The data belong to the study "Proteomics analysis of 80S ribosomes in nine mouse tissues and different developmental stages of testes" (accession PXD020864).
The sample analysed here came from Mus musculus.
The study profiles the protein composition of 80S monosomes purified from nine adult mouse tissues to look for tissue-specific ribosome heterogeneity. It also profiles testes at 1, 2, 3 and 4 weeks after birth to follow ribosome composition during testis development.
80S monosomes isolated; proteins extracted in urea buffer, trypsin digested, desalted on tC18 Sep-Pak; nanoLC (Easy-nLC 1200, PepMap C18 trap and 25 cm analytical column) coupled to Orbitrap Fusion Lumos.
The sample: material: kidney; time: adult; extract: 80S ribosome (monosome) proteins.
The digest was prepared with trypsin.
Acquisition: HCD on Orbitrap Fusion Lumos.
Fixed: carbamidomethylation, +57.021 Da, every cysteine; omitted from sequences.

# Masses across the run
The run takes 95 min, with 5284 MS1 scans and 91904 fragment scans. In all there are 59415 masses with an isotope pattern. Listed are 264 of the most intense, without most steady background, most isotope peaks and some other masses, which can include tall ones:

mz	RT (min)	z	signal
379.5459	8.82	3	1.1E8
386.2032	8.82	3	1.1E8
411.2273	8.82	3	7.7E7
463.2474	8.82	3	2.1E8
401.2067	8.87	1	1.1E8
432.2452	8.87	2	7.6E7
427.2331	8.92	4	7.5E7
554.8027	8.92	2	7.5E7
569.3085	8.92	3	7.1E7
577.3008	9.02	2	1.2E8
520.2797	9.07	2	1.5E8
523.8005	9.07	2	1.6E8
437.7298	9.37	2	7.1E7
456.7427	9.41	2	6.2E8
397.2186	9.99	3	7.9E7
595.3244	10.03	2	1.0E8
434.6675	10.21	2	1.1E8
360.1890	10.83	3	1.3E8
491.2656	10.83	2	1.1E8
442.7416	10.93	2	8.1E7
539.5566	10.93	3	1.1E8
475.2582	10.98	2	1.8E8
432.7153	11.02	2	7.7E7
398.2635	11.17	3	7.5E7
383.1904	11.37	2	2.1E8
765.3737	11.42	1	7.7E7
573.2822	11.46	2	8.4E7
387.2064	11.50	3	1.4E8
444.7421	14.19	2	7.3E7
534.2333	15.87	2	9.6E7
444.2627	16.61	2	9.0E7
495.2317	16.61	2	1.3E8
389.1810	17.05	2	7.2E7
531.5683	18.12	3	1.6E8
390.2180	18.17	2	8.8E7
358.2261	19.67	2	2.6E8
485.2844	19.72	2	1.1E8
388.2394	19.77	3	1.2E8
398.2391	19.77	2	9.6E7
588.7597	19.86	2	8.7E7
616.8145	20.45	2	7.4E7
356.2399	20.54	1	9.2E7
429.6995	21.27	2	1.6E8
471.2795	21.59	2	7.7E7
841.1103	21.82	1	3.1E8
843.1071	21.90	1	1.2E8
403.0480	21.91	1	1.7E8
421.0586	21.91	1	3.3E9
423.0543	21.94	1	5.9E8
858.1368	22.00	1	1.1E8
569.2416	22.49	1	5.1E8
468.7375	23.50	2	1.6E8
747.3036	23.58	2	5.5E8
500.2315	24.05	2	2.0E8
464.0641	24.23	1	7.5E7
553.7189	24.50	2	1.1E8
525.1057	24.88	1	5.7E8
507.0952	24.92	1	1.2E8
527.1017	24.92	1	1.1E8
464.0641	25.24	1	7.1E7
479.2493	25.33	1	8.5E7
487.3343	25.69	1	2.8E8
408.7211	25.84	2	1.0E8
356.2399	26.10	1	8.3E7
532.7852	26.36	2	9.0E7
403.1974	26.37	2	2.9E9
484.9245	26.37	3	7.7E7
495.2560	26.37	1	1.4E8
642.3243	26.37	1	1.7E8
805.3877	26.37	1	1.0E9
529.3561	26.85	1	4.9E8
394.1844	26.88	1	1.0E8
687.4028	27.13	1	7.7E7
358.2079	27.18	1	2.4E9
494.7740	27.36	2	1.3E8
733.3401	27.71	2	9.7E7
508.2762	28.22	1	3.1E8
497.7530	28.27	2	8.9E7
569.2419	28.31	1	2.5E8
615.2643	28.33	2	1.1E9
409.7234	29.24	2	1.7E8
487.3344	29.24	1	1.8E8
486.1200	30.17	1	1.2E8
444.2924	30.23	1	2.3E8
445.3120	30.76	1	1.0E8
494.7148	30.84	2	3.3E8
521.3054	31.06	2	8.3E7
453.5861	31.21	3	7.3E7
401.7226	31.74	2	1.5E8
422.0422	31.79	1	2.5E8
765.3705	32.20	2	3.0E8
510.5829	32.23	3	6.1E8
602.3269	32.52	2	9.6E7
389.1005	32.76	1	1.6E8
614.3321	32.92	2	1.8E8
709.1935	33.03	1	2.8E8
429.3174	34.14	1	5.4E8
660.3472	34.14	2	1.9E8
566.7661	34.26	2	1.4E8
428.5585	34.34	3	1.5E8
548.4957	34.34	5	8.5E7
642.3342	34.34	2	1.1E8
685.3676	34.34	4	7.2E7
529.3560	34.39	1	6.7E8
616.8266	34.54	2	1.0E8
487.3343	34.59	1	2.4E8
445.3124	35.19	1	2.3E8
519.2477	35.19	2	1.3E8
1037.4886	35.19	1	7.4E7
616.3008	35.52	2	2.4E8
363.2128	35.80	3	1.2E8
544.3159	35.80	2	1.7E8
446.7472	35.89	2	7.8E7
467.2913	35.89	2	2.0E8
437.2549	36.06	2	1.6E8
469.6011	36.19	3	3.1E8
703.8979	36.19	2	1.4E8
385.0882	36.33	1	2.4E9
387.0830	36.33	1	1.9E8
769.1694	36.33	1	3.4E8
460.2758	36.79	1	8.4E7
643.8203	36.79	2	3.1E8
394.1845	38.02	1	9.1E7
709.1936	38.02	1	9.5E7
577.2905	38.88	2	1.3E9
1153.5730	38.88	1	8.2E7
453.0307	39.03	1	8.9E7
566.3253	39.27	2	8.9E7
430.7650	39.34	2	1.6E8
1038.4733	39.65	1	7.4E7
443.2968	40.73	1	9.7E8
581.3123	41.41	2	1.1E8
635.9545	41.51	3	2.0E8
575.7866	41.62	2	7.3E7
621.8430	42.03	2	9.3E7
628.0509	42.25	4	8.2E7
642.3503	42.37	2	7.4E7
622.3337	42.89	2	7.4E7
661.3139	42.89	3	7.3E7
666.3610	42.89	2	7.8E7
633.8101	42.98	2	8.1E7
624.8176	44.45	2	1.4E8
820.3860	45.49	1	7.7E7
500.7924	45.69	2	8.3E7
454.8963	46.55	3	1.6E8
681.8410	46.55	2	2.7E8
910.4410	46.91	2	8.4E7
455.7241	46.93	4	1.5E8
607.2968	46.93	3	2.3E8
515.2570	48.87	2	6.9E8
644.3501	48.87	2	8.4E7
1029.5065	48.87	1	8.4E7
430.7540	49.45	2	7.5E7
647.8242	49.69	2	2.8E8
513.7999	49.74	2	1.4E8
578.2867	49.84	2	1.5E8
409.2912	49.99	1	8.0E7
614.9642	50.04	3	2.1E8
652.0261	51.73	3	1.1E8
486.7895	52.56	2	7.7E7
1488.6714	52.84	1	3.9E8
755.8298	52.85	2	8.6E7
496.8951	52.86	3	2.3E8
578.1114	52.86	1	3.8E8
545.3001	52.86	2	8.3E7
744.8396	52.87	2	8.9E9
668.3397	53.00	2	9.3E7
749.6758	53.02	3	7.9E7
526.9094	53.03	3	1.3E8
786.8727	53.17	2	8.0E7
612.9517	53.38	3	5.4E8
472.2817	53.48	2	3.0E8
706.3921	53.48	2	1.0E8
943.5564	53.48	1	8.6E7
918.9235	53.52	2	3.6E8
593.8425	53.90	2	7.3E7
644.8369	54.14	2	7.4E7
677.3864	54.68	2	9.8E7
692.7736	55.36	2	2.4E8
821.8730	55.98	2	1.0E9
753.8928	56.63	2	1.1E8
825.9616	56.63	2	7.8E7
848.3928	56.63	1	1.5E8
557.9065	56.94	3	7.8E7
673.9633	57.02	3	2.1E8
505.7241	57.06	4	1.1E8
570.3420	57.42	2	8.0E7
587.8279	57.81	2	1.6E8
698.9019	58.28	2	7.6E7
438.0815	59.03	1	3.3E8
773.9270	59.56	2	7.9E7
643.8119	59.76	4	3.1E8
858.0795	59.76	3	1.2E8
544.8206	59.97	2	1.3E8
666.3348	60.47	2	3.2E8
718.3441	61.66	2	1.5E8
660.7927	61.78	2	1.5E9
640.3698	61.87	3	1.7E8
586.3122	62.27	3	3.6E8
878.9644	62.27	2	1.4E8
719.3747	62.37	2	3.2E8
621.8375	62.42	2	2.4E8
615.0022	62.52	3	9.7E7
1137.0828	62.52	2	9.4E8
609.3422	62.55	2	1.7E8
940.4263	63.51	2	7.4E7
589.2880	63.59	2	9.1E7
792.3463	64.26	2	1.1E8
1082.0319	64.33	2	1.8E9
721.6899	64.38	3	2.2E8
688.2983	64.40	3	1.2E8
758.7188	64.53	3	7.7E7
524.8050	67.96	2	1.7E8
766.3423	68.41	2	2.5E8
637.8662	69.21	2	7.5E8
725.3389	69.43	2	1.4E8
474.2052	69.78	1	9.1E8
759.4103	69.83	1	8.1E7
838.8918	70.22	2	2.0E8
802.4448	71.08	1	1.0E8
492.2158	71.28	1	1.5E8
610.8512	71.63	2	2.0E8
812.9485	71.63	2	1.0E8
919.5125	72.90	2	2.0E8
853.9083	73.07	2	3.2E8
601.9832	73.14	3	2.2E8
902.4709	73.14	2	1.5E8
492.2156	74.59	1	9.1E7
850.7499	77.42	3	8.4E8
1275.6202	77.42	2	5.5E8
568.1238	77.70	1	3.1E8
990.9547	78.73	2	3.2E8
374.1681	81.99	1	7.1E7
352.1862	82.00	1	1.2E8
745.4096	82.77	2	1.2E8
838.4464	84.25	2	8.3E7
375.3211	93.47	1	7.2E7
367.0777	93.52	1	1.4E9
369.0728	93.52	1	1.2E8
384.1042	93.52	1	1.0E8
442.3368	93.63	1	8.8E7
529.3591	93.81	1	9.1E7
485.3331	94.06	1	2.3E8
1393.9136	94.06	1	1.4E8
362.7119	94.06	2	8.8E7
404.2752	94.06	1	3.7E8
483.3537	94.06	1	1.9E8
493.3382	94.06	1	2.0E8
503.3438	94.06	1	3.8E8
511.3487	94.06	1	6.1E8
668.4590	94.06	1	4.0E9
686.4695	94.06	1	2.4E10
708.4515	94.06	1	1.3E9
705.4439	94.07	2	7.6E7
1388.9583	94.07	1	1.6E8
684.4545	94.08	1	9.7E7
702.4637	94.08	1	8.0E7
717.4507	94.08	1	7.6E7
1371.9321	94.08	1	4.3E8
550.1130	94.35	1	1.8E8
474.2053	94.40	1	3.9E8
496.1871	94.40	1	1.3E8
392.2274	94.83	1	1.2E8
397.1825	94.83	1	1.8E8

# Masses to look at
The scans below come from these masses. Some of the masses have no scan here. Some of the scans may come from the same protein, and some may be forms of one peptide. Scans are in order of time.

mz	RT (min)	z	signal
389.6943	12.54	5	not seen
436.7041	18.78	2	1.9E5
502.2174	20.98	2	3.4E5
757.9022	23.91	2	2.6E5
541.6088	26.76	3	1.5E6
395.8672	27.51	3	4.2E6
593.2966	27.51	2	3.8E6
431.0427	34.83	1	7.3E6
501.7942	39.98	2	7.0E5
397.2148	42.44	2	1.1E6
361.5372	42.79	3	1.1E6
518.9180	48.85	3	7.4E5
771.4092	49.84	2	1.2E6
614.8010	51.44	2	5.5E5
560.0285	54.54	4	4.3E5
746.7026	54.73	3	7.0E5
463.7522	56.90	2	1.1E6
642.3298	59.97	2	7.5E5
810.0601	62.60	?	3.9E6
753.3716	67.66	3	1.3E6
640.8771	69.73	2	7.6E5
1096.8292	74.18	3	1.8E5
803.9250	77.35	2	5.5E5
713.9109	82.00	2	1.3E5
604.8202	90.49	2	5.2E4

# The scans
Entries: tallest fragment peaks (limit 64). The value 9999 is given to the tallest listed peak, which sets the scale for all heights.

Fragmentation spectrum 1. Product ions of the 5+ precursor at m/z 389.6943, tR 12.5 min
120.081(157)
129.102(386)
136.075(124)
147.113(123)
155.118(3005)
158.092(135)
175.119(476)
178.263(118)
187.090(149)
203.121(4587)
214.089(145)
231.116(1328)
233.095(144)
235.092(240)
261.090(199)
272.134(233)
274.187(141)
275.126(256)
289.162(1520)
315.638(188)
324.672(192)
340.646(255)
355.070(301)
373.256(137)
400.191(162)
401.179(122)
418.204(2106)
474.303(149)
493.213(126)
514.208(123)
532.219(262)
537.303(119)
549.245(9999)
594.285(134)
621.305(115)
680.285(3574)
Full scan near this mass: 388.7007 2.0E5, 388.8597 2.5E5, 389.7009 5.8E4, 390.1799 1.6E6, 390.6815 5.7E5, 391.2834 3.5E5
Best candidate: not identified

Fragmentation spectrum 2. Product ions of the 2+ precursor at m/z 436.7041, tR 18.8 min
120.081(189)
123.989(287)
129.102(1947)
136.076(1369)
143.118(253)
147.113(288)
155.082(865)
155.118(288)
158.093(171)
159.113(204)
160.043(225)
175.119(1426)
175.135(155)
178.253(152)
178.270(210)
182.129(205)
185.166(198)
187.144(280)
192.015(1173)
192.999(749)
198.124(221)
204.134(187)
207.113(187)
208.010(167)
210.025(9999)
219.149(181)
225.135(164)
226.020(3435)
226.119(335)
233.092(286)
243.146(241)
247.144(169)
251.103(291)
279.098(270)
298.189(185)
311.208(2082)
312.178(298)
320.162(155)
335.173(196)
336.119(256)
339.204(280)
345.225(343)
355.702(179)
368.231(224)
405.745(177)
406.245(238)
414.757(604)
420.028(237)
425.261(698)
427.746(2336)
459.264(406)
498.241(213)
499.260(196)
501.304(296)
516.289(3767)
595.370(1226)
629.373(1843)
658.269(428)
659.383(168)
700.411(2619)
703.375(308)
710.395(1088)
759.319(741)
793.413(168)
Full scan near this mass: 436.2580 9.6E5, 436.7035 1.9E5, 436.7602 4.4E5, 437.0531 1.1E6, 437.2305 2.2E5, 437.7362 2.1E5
Best candidate: ITCYMGK (confidence 90%)
From: Complement factor H (Cfh, P06909)
Fragment matches: 129.102 = y1-H2O; 136.076 = immonium Y; 147.113 = y1; 187.144 = a2; 204.134 = y2; 335.173 = y3; 498.241 = y4; 658.269 = y5; 759.319 = y6

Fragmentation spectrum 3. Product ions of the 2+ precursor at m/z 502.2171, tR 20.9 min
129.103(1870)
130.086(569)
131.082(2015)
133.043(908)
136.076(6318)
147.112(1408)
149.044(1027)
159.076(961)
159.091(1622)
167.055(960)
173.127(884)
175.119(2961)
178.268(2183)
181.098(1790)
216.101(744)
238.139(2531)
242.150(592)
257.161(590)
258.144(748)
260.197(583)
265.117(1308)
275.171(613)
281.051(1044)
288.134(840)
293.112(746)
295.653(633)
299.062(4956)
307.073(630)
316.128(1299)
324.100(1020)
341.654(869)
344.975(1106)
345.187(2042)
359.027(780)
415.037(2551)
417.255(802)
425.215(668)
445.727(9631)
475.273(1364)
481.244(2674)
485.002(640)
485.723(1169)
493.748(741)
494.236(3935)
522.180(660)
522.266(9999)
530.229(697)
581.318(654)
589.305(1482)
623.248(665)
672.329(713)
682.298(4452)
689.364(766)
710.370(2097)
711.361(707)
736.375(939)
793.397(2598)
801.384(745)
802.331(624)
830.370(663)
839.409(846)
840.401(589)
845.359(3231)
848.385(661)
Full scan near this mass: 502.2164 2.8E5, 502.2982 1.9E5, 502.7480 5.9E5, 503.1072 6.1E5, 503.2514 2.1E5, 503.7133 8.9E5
Best candidate: SAYCPYSR (confidence 99%)
From: Cytidine deaminase (Cda, P56389)
Fragment matches: 131.082 = a2; 133.043 = immonium C(cam); 136.076 = immonium Y; 159.076 = b2; 175.119 = y1; 341.654 = y5(2+); 425.215 = y3; 522.266 = y4; 682.298 = y5; 845.359 = y6

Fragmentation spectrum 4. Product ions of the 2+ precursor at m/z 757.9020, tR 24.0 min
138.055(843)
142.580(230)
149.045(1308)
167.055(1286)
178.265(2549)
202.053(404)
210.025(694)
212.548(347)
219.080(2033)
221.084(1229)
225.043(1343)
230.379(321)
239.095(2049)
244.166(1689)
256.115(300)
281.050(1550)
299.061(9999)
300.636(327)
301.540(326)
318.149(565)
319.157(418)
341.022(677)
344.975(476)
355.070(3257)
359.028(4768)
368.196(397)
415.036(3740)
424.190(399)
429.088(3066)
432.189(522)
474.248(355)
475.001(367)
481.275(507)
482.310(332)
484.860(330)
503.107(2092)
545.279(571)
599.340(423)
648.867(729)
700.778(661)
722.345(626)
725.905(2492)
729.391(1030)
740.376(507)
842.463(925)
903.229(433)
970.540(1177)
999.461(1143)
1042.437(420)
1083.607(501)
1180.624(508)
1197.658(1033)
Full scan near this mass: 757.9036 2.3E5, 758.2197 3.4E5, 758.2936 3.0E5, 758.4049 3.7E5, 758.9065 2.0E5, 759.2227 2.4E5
Best candidate: AM[+15.9949]VNLQIQKDNPK (confidence 99%)
From: CDGSH iron-sulfur domain-containing protein 1 (Cisd1, Q91WS0)
Fragment matches: 219.080 = b2; 244.166 = y2; 318.149 = b3; 368.196 = b4-CH4SO; 432.189 = b4; 481.275 = b5-CH4SO; 545.279 = b5; 599.340 = y10(2+); 648.867 = y11(2+); 725.905 = precursor-CH4SO(2+); 729.391 = y6; 842.463 = y7; 970.540 = y8; 1083.607 = y9; 1180.624 = y10-NH3; 1197.658 = y10

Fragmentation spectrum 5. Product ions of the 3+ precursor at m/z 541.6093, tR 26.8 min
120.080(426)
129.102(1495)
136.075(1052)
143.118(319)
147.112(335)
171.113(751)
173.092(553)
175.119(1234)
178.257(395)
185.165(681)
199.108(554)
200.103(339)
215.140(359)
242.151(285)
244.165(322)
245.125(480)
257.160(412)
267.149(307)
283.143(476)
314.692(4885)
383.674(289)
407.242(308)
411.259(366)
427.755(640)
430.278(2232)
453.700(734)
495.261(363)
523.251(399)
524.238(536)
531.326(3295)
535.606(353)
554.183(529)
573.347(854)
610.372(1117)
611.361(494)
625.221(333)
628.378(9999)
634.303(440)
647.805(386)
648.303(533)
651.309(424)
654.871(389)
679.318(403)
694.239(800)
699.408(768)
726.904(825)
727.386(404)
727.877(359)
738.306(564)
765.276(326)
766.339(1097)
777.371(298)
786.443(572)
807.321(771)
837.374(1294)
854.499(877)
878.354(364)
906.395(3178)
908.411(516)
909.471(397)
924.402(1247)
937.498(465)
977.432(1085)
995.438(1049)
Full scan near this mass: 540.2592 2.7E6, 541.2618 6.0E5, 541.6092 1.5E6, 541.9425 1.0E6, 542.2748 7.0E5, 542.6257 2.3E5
Best candidate: VIGHDEDASAPTGVVR (confidence 99%)
From: Immunity-related GTPase family M protein 1 (Irgm1, Q60766)
Fragment matches: 143.118 = internal-IG-CO; 171.113 = internal-IG; 175.119 = y1; 185.165 = a2; 199.108 = internal-PT; 257.160 = y2-NH3; 314.692 = y6(2+); 383.674 = b7(2+); 407.242 = b4; 430.278 = y4; 453.700 = b9-H2O(2+); 531.326 = y5; 535.606 = precursor-H2O(3+); 610.372 = y6-H2O; 628.378 = y6; 651.309 = b6; 699.408 = y7; 766.339 = b7; 786.443 = y8; 837.374 = b8; 906.395 = b9-H2O; 924.402 = b9; 977.432 = b10-H2O; 995.438 = b10

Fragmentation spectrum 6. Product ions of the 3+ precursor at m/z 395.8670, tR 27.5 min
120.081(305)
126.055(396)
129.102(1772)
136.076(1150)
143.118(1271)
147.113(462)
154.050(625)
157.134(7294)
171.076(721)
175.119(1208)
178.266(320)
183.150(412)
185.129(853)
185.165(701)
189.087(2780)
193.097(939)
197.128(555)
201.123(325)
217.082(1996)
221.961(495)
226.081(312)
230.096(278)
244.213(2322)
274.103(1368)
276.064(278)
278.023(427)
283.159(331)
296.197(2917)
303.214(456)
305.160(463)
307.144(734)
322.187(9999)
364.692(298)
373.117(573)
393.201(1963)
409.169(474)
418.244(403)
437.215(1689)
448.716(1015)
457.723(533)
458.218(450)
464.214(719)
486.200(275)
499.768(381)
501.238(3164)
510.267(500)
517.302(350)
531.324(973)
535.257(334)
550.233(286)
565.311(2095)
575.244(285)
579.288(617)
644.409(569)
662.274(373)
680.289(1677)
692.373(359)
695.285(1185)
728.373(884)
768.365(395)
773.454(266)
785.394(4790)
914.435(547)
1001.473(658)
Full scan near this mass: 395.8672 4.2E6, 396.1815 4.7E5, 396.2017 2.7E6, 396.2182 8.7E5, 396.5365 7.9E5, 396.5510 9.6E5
Best candidate: AISEGYKDFR (confidence 99%)
From: Cytidine deaminase (Cda, P56389)
Fragment matches: 120.081 = immonium F; 136.076 = immonium Y; 157.134 = a2; 175.119 = y1; 185.129 = b2; 189.087 = internal-SE-CO; 201.123 = internal-IS; 217.082 = internal-SE; 274.103 = internal-SEG; 283.159 = y4(2+); 305.160 = y2-NH3; 322.187 = y2; 364.692 = y5(2+); 393.201 = y6(2+); 437.215 = y3; 448.716 = y7-H2O(2+); 457.723 = y7(2+); 464.214 = internal-GYKD; 501.238 = y8(2+); 565.311 = y4; 728.373 = y5; 768.365 = y6-NH3; 785.394 = y6; 914.435 = y7; 1001.473 = y8
Apparently also in the isolation window: AVENELLDRK [z=3] - 147.113 = y1; 303.214 = y2; 418.244 = y3; 531.324 = y4; 644.409 = y5; 773.454 = y6

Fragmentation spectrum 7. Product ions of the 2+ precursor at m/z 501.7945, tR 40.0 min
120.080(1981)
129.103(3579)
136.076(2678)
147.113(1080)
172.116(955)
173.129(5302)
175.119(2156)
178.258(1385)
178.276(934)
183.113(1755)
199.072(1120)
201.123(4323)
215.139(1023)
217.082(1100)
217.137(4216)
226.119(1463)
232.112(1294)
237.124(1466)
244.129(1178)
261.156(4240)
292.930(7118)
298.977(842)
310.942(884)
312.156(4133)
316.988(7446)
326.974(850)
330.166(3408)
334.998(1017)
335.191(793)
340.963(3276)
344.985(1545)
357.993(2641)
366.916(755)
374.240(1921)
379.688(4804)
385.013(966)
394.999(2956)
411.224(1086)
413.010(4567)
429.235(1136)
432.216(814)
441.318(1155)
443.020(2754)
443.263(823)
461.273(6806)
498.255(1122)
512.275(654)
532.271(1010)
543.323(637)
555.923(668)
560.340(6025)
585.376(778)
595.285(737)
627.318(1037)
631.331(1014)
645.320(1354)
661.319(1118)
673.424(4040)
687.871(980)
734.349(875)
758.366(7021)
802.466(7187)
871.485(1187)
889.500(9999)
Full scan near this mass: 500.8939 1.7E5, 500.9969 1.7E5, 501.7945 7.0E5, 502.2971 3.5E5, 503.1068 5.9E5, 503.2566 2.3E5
Best candidate: LSELVSINK (confidence 99%)
From: Kidney androgen-regulated protein (Kap, P61110)
Fragment matches: 129.103 = y1-H2O; 147.113 = y1; 173.129 = a2; 183.113 = b2-H2O; 199.072 = internal-SE-H2O; 201.123 = b2; 217.082 = internal-SE; 244.129 = y2-NH3; 261.156 = y2; 312.156 = b3-H2O; 330.166 = b3; 374.240 = y3; 429.235 = internal-SELV; 443.263 = y4-H2O; 461.273 = y4; 560.340 = y5; 673.424 = y6; 802.466 = y7; 871.485 = y8-H2O; 889.500 = y8

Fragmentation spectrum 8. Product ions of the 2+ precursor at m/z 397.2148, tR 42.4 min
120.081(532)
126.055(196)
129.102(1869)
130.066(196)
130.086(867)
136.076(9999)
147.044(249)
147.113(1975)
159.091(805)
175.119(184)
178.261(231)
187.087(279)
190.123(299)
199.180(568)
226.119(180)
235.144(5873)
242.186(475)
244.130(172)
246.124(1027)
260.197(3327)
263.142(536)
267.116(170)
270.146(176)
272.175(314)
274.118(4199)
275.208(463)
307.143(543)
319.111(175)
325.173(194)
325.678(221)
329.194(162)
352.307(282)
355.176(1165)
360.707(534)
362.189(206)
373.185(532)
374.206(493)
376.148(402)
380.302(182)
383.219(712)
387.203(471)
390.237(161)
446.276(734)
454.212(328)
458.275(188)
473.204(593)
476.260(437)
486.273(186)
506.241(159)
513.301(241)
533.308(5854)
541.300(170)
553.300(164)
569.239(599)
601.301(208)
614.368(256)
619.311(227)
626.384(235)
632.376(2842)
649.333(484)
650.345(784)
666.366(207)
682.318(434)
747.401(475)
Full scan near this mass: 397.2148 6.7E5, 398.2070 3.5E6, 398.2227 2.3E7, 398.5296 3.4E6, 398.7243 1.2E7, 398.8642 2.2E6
Best candidate: no peptide assigned

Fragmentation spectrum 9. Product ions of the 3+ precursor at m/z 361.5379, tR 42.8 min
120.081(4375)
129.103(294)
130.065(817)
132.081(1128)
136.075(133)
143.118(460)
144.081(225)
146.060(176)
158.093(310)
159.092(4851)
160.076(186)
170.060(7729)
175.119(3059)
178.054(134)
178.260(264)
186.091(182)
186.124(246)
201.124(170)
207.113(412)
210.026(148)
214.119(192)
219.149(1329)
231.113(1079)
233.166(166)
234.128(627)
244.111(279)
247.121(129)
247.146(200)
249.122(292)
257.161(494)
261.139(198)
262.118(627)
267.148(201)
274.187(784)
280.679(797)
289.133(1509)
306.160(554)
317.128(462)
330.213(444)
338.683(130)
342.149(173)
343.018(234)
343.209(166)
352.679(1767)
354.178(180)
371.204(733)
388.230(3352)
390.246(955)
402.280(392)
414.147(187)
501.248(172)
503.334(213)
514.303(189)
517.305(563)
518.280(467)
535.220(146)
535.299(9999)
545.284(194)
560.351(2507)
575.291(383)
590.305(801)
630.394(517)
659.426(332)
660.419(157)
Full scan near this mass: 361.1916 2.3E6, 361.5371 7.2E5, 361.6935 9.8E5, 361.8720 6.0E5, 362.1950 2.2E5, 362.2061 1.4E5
Best candidate: EFFVGLSKR (confidence 98%)
From: N(G),N(G)-dimethylarginine dimethylaminohydrolase 1 (Ddah1, Q9CWS0)
Fragment matches: 120.081 = immonium F; 158.093 = y1-NH3; 175.119 = y1; 249.122 = a2; 280.679 = y5(2+); 330.213 = y6(2+); 390.246 = y3; 503.334 = y4; 560.351 = y5; 659.426 = y6

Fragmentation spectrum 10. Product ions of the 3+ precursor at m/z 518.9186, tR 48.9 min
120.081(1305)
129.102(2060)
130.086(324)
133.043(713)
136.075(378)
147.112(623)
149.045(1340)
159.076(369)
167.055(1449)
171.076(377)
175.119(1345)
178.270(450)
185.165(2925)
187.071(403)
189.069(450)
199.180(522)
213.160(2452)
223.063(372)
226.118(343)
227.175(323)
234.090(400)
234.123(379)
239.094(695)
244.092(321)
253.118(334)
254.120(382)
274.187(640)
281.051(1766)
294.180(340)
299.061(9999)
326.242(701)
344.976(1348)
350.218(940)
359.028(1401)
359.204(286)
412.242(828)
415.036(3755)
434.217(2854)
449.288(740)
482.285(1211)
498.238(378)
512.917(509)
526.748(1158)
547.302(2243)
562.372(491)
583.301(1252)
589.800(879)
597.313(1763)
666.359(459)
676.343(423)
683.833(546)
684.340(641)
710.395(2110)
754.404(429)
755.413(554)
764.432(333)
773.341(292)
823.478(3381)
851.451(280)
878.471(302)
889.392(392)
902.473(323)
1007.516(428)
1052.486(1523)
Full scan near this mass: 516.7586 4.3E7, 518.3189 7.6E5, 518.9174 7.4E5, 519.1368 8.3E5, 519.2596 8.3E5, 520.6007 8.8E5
Best candidate: CTLKPCEFPQFK (confidence 90%)
From: Complement factor H (Cfh, P06909)
Fragment matches: 120.081 = immonium F; 129.102 = y1-H2O; 130.086 = y1-NH3; 133.043 = a1; 147.112 = y1; 234.090 = a2; 294.180 = y2; 512.917 = precursor-H2O(3+); 526.748 = y8(2+); 666.359 = y5; 889.392 = b7; 1052.486 = y8
Apparently also in the isolation window: LVLLDGIHR [z=2] - 175.119 = y1; 213.160 = b2; 326.242 = b3; 482.285 = y4; 597.313 = y5; 710.395 = y6; 823.478 = y7

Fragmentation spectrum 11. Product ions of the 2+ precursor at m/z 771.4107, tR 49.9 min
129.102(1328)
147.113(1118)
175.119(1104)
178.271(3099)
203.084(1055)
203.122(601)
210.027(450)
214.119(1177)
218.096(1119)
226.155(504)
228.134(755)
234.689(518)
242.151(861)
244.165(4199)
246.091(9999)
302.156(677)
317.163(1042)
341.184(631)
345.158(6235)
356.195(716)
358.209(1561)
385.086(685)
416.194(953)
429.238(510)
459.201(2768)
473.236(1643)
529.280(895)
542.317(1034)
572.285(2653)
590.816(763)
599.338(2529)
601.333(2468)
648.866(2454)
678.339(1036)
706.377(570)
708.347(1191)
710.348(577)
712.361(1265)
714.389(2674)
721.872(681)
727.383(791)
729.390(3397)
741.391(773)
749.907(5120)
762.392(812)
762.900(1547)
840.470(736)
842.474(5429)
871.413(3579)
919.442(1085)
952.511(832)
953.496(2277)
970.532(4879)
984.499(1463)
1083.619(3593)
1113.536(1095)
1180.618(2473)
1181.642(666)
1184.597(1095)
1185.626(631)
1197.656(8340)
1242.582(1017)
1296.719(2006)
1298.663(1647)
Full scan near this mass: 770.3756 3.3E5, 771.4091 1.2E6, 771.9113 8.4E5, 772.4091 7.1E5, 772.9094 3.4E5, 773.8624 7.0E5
Against scan 4, the neutral mass is about 27.02 Da heavier. Recurring here: that scan's y2, y6, y7, y8, y9, y10, y10(2+) and y11(2+). Moved by the same mass: scan 4's b2 to 246.091, b3 to 345.158, b4 to 459.201, b5 to 572.285.
Best candidate: [+43.0058]-AMVNLQIQKDNPK (confidence 90%)
From: CDGSH iron-sulfur domain-containing protein 1 (Cisd1, Q91WS0)
Fragment matches: 129.102 = y1-H2O; 147.113 = y1; 214.119 = internal-VN; 218.096 = a2; 226.155 = y2-H2O; 228.134 = internal-NL; 242.151 = internal-LQ; 244.165 = y2; 246.091 = b2; 317.163 = a3; 341.184 = y3-NH3; 345.158 = b3; 356.195 = y6-H2O(2+); 358.209 = y3; 459.201 = b4; 473.236 = y4; 542.317 = y9(2+); 572.285 = b5; 590.816 = y10-NH3(2+); 599.338 = y10(2+); 601.333 = y5; 648.866 = y11(2+); 712.361 = y6-NH3; 714.389 = y12(2+); 729.390 = y6; 762.392 = precursor-H2O(2+); 762.900 = precursor-NH3(2+); 842.474 = y7; 952.511 = y8-H2O; 953.496 = y8-NH3; 970.532 = y8; 1083.619 = y9; 1180.618 = y10-NH3; 1184.597 = b10; 1197.656 = y10; 1296.719 = y11; 1298.663 = b11

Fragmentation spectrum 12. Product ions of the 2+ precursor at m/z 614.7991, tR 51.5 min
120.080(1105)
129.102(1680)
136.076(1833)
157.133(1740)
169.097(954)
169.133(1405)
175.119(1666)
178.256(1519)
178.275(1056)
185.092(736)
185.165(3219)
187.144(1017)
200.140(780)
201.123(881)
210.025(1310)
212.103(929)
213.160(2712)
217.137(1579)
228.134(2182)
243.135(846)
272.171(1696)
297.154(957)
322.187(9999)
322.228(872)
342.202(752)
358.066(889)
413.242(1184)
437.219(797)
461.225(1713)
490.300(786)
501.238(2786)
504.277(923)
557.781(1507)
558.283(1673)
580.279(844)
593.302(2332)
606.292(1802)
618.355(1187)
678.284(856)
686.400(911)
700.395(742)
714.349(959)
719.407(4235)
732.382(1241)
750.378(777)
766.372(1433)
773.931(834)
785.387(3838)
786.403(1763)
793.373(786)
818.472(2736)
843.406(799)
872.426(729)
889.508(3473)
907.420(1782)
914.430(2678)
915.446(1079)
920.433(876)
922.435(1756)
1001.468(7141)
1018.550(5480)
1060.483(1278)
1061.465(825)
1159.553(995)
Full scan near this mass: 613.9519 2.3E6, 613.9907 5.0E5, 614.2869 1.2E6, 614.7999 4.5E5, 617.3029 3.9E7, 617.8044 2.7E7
Against scan 6, this peptide measures about 43.00 Da heavier. Shared peaks include that scan's y1, y2, y3, y6, y7 and y8. Moved by the same mass: that scan's b2 to 228.134.
Best candidate: [+43.0058]-AISEGYKDFR (confidence 85%)
From: Cytidine deaminase (Cda, P56389)
Fragment matches: 120.080 = immonium F; 136.076 = immonium Y; 175.119 = y1; 200.140 = a2; 228.134 = b2; 297.154 = b3-H2O; 322.187 = y2; 437.219 = y3; 501.238 = b5; 557.781 = y9(2+); 558.283 = y9(2+) iso1; 606.292 = precursor-NH3(2+); 785.387 = y6; 907.420 = b8; 914.430 = y7; 1001.468 = y8

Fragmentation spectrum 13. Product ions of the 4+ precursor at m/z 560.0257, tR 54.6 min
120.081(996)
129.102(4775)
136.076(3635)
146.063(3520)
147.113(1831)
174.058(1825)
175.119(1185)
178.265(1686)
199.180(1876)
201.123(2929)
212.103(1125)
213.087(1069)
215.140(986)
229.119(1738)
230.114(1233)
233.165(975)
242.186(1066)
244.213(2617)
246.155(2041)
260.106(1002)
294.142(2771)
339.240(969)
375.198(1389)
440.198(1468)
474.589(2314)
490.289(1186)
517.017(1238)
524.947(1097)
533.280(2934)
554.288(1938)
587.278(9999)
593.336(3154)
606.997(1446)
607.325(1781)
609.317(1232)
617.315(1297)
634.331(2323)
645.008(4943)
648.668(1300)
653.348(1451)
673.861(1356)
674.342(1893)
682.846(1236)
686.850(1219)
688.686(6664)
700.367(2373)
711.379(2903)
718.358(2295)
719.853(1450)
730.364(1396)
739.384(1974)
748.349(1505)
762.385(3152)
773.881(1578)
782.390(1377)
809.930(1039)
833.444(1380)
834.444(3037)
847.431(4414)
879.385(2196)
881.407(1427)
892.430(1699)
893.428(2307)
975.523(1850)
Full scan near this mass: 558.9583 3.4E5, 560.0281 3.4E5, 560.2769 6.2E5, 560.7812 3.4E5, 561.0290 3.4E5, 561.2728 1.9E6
Best candidate: [+42.0106]-MMNGRPGHEPLKFLPDEAR (confidence 90%)
From: NADH dehydrogenase [ubiquinone] 1 subunit C2 (Ndufc2, Q9CQ54)
Fragment matches: 120.081 = immonium F; 146.063 = a1; 174.058 = b1; 175.119 = y1; 246.155 = y2; 294.142 = y5(2+); 339.240 = internal-PLK; 375.198 = y3; 587.278 = y5; 593.336 = y10(2+); 606.997 = y16(3+); 645.008 = y17(3+); 688.686 = y18(3+); 700.367 = y6; 847.431 = y7; 975.523 = y8

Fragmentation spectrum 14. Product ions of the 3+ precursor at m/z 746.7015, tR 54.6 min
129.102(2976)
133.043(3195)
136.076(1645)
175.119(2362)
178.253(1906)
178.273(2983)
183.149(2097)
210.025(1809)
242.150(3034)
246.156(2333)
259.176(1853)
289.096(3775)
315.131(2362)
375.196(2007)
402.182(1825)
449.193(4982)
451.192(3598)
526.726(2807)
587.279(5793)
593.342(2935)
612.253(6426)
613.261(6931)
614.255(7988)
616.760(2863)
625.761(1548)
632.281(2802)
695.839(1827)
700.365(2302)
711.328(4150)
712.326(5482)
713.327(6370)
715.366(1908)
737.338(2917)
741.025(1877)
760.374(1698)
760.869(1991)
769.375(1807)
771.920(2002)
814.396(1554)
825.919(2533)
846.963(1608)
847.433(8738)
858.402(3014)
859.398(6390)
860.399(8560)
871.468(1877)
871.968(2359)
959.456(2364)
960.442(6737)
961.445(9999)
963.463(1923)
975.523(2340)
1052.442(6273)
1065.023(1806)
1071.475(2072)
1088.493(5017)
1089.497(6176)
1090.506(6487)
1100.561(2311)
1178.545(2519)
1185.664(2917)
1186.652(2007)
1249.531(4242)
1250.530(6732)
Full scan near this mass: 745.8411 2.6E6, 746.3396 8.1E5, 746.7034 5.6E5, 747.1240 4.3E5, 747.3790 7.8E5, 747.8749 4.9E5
Best candidate: [+43.0058]-MMNGRPGHEPLKFLPDEAR (confidence 30%)
From: NADH dehydrogenase [ubiquinone] 1 subunit C2 (Ndufc2, Q9CQ54), if the peptide is right
Fragment matches: 175.119 = y1; 246.156 = y2; 375.196 = y3; 587.279 = y5; 593.342 = y10(2+); 632.281 = b11(2+); 700.365 = y6; 741.025 = precursor-NH3(3+); 760.869 = b13-H2O(2+); 847.433 = y7; 975.523 = y8; 1185.664 = y10

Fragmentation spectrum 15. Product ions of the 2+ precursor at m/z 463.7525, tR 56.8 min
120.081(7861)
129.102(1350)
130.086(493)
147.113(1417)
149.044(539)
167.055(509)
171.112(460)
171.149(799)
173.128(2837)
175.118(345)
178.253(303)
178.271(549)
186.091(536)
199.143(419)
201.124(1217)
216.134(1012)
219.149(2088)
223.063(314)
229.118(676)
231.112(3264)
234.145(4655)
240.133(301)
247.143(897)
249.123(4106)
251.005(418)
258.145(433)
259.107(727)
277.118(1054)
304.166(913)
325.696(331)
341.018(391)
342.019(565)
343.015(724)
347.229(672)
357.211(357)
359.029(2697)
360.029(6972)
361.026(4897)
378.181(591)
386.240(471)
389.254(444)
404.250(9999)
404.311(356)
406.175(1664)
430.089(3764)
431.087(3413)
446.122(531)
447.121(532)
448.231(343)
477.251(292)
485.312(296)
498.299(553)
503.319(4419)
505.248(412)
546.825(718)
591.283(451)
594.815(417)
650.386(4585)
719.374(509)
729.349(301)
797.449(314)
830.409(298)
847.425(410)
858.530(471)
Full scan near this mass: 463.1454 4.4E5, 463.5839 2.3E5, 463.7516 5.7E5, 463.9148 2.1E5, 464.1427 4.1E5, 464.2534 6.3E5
Relative to scan 9, the neutral mass is about 156.10 Da lighter. Shifted by that mass: scan 9's y3 to 234.145 (y2 here), y4 to 347.229 (y3 here), y5 to 404.250 (y4 here), y6 to 503.319 (y5 here).
Best candidate: EFFVGLSK (confidence 99%)
From: N(G),N(G)-dimethylarginine dimethylaminohydrolase 1 (Ddah1, Q9CWS0) (or a close relative)
Fragment matches: 120.081 = immonium F; 129.102 = y1-H2O; 130.086 = y1-NH3; 147.113 = y1; 171.112 = internal-GL; 173.128 = internal-LS-CO; 201.124 = internal-LS; 216.134 = y2-H2O; 219.149 = internal-FV-CO; 234.145 = y2; 240.133 = internal-GLS-H2O; 247.143 = internal-FV; 249.123 = a2; 258.145 = internal-GLS; 259.107 = b2-H2O; 277.118 = b2; 304.166 = internal-FVG; 325.696 = y6(2+); 347.229 = y3; 357.211 = internal-VGLS; 386.240 = y4-H2O; 404.250 = y4; 406.175 = b3-H2O; 485.312 = y5-H2O; 503.319 = y5; 505.248 = b4-H2O; 650.386 = y6; 797.449 = y7

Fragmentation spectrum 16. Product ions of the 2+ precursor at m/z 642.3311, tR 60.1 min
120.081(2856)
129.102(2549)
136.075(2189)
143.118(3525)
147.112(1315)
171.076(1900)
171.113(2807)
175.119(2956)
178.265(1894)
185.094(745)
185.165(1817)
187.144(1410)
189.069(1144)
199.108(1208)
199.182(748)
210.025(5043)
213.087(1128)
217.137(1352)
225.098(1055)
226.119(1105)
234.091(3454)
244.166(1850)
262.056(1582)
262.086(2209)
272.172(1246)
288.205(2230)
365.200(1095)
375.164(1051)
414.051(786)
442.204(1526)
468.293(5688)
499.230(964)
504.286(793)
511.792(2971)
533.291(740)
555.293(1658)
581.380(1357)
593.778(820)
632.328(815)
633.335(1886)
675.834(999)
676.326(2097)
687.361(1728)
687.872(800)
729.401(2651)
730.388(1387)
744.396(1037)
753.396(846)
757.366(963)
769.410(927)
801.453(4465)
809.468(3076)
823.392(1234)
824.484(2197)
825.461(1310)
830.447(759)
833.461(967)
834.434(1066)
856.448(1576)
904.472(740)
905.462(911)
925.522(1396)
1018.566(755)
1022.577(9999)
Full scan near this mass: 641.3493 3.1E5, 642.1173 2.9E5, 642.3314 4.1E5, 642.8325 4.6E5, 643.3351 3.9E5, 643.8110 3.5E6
Best candidate: CTPTGWIPVPR (confidence 99%)
From: Complement factor H (Cfh, P06909)
Fragment matches: 175.119 = y1; 234.091 = a2; 262.086 = b2; 272.172 = y2; 468.293 = y4; 511.792 = y9(2+); 555.293 = internal-PTGWI; 581.380 = y5; 824.484 = y7; 925.522 = y8; 1022.577 = y9

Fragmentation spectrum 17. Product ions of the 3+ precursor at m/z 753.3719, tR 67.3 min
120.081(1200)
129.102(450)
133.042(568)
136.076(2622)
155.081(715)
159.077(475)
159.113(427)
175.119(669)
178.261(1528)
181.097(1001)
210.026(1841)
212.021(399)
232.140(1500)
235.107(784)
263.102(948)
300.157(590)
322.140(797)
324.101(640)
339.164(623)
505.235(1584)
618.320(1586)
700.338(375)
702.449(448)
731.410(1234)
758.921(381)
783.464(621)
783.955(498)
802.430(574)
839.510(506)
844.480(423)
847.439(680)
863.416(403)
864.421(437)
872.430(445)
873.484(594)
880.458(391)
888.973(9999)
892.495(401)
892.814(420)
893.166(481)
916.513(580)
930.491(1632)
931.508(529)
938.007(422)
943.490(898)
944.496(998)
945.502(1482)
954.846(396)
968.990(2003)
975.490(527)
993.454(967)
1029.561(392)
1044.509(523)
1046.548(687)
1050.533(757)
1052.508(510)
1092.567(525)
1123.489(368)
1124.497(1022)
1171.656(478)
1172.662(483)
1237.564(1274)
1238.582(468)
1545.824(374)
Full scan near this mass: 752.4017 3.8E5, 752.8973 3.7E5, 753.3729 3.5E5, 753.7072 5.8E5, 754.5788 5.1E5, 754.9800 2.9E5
Relative to scan 3, the neutral mass is about 1254.67 Da heavier. Recurring here: that scan's b2 and y1. Shifted by that mass, divided by the ion's charge: that scan's y5(2+) to 968.990 (y18(2+) here).
Best candidate: SAYCPYSRFPVGAALLTGDGR (confidence 99%)
From: Cytidine deaminase (Cda, P56389)
Fragment matches: 120.081 = immonium F; 133.042 = immonium C(cam); 136.076 = immonium Y; 159.077 = b2; 175.119 = y1; 232.140 = y2; 235.107 = internal-AY; 322.140 = b3; 324.101 = internal-YC; 505.235 = y5; 618.320 = y6; 731.410 = y7; 758.921 = y15(2+); 802.430 = y8; 873.484 = y9; 880.458 = y17-NH3(2+); 888.973 = y17(2+); 930.491 = y10; 968.990 = y18(2+); 1029.561 = y11; 1050.533 = y19(2+)

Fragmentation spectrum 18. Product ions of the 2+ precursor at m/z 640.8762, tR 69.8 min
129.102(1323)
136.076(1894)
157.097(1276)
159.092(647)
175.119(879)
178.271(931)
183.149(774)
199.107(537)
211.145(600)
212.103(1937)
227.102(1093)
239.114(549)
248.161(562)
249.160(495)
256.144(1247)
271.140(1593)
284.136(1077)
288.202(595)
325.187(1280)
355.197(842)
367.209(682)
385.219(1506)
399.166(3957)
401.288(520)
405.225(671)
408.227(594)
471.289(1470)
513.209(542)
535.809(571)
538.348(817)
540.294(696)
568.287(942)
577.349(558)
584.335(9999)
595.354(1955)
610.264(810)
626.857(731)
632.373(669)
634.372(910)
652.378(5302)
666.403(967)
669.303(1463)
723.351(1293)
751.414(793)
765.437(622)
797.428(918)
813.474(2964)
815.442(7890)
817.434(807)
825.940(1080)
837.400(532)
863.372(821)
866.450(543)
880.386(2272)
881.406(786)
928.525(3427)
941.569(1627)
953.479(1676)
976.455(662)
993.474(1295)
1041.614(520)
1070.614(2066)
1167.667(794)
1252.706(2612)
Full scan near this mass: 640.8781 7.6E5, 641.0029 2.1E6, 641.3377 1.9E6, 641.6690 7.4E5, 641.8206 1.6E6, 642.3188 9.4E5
Best candidate: IPEKFQHILR (confidence 99%)
From: Small ribosomal subunit protein uS13 (Rps18, P62270)
Fragment matches: 175.119 = y1; 183.149 = a2; 211.145 = b2; 288.202 = y2; 355.197 = internal-PEK; 401.288 = y3; 471.289 = y7(2+); 535.809 = y8(2+); 538.348 = y4; 584.335 = y9(2+); 632.373 = precursor-NH3(2+); 666.403 = y5; 813.474 = y6; 941.569 = y7; 1070.614 = y8; 1167.667 = y9

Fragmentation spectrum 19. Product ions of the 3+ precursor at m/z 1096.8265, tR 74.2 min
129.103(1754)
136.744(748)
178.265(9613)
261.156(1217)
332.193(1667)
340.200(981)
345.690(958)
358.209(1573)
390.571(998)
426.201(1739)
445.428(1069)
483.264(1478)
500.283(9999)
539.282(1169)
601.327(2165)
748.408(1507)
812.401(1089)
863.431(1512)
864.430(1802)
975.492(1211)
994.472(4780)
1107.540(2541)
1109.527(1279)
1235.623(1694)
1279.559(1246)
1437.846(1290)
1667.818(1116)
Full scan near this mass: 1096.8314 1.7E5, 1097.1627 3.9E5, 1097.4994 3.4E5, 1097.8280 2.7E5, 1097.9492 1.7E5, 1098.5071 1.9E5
Best candidate: GTKAPLEDYTDDDLSTDSEQIMDFTPAANK (confidence 90%)
From: Kidney androgen-regulated protein (Kap, P61110)
Fragment matches: 129.103 = y1-H2O; 261.156 = y2; 332.193 = y3; 340.200 = b4-H2O; 358.209 = b4; 483.264 = y5-NH3; 500.283 = y5; 601.327 = y6; 748.408 = y7; 812.401 = b8; 863.431 = y8; 975.492 = b9; 994.472 = y9; 1107.540 = y10; 1235.623 = y11

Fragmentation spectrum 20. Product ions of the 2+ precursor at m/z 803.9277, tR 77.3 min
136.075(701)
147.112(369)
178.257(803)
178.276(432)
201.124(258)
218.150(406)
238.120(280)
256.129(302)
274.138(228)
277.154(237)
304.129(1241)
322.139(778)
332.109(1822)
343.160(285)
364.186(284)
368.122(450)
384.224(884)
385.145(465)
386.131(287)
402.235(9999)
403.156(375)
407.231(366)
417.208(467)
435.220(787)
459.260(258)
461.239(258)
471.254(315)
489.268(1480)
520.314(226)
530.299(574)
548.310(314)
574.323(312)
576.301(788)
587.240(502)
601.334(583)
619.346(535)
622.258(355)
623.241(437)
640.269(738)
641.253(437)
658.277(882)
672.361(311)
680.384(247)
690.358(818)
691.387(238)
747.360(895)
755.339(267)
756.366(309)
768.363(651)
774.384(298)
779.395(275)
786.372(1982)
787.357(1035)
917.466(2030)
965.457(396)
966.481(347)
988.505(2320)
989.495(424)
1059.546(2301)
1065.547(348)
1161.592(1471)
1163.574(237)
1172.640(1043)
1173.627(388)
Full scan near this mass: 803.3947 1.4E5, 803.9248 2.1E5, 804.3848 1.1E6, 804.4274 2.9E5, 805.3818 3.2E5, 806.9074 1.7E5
Best candidate: ASYLLAALGGNSSPSAK (confidence 99%)
From: Large ribosomal subunit protein P2 (Rplp2, P99027)
Fragment matches: 136.075 = immonium Y; 147.112 = y1; 201.124 = y2-NH3; 218.150 = y2; 238.120 = internal-PSA-H2O; 256.129 = internal-PSA; 277.154 = internal-YL; 304.129 = b3-H2O; 322.139 = b3; 343.160 = internal-SPSA; 364.186 = internal-SYL; 384.224 = y4-H2O; 402.235 = y4; 407.231 = a4; 417.208 = b4-H2O; 435.220 = b4; 471.254 = y5-H2O; 489.268 = y5; 520.314 = a5; 530.299 = b5-H2O; 548.310 = b5; 576.301 = y6; 601.334 = b6-H2O; 619.346 = b6; 672.361 = b7-H2O; 747.360 = y8; 786.372 = y9-H2O; 787.357 = y9-NH3; 917.466 = y10; 988.505 = y11; 1059.546 = y12; 1172.640 = y13

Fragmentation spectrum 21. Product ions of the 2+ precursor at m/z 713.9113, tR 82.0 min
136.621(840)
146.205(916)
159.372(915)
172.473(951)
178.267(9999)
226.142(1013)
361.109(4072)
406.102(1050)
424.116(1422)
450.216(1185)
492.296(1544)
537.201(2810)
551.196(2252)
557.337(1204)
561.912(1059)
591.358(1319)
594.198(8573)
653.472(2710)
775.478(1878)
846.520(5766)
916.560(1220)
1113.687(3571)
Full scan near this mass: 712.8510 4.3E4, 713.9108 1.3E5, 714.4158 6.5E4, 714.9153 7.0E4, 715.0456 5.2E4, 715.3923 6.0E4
Best candidate: AGAGGPGLAALVAFVR (confidence 90%)
From: Methylthioribose-1-phosphate isomerase (Mri1, Q9CQT1)
Fragment matches: 450.216 = b7-H2O; 492.296 = y4; 557.337 = y11(2+); 591.358 = y5; 775.478 = y7; 846.520 = y8; 1113.687 = y11

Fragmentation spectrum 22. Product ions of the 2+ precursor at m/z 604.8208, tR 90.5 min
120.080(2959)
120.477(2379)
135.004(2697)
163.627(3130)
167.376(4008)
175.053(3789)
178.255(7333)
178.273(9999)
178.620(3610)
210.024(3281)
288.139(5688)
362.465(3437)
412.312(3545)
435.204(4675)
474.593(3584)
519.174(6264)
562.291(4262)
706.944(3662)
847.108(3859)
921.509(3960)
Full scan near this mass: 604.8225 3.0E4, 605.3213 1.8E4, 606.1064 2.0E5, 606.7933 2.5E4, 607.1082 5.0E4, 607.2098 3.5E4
Best candidate: [+43.0058]-MLFLVAQDTK (confidence 40%)
From: Immunity-related GTPase family M protein 1 (Irgm1, Q60766), if the peptide is right
Fragment matches: 120.080 = immonium F; 175.053 = b1; 288.139 = b2; 435.204 = b3; 562.291 = y5; 921.509 = y8

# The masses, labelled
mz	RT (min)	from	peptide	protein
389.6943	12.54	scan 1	unassigned	-
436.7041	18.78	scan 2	ITCYMGK	Cfh
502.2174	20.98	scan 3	SAYCPYSR	Cda
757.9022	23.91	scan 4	AM[+15.9949]VNLQIQKDNPK	Cisd1
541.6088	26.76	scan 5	VIGHDEDASAPTGVVR	Irgm1
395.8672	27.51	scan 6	AISEGYKDFR	Cda
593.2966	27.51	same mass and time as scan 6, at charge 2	AISEGYKDFR	Cda
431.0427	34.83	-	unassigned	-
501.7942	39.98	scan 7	LSELVSINK	Kap
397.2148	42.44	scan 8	unassigned	-
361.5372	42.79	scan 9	EFFVGLSKR	Ddah1
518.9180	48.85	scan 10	CTLKPCEFPQFK	Cfh
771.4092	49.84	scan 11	[+43.0058]-AMVNLQIQKDNPK	Cisd1
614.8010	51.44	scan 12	[+43.0058]-AISEGYKDFR	Cda
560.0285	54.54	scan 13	[+42.0106]-MMNGRPGHEPLKFLPDEAR	Ndufc2
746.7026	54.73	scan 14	[+43.0058]-MMNGRPGHEPLKFLPDEAR (only a guess)	Ndufc2, if the peptide is right
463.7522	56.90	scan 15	EFFVGLSK	Ddah1 (or a close relative)
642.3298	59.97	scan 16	CTPTGWIPVPR	Cfh
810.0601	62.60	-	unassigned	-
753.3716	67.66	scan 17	SAYCPYSRFPVGAALLTGDGR	Cda
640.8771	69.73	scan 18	IPEKFQHILR	Rps18
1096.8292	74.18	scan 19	GTKAPLEDYTDDDLSTDSEQIMDFTPAANK	Kap
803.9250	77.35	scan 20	ASYLLAALGGNSSPSAK	Rplp2
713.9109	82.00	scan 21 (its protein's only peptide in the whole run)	AGAGGPGLAALVAFVR	Mri1 (rests on one peptide)
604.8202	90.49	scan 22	[+43.0058]-MLFLVAQDTK (only a guess)	Irgm1, if the peptide is right

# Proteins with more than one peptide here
- Scans 2, 10 and 16: 3 peptides of Complement factor H (Cfh, P06909). These scans cover residues 309-331 and 918-924 of its 1234 residues.
- Scans 3, 6, 12 and 17: 3 peptides of Cytidine deaminase (Cda, P56389). These scans cover residues 28-48 and 74-83 of its 146 residues.
- Scans 7 and 19: 2 peptides of Kidney androgen-regulated protein (Kap, P61110). These scans cover residues 21-29 and 51-80 of its 121 residues.
- Scans 9 and 15: 2 peptides of N(G),N(G)-dimethylarginine dimethylaminohydrolase 1 (Ddah1, Q9CWS0). These scans cover residues 137-145 of its 285 residues. 1 of the peptides could also come from a close relative.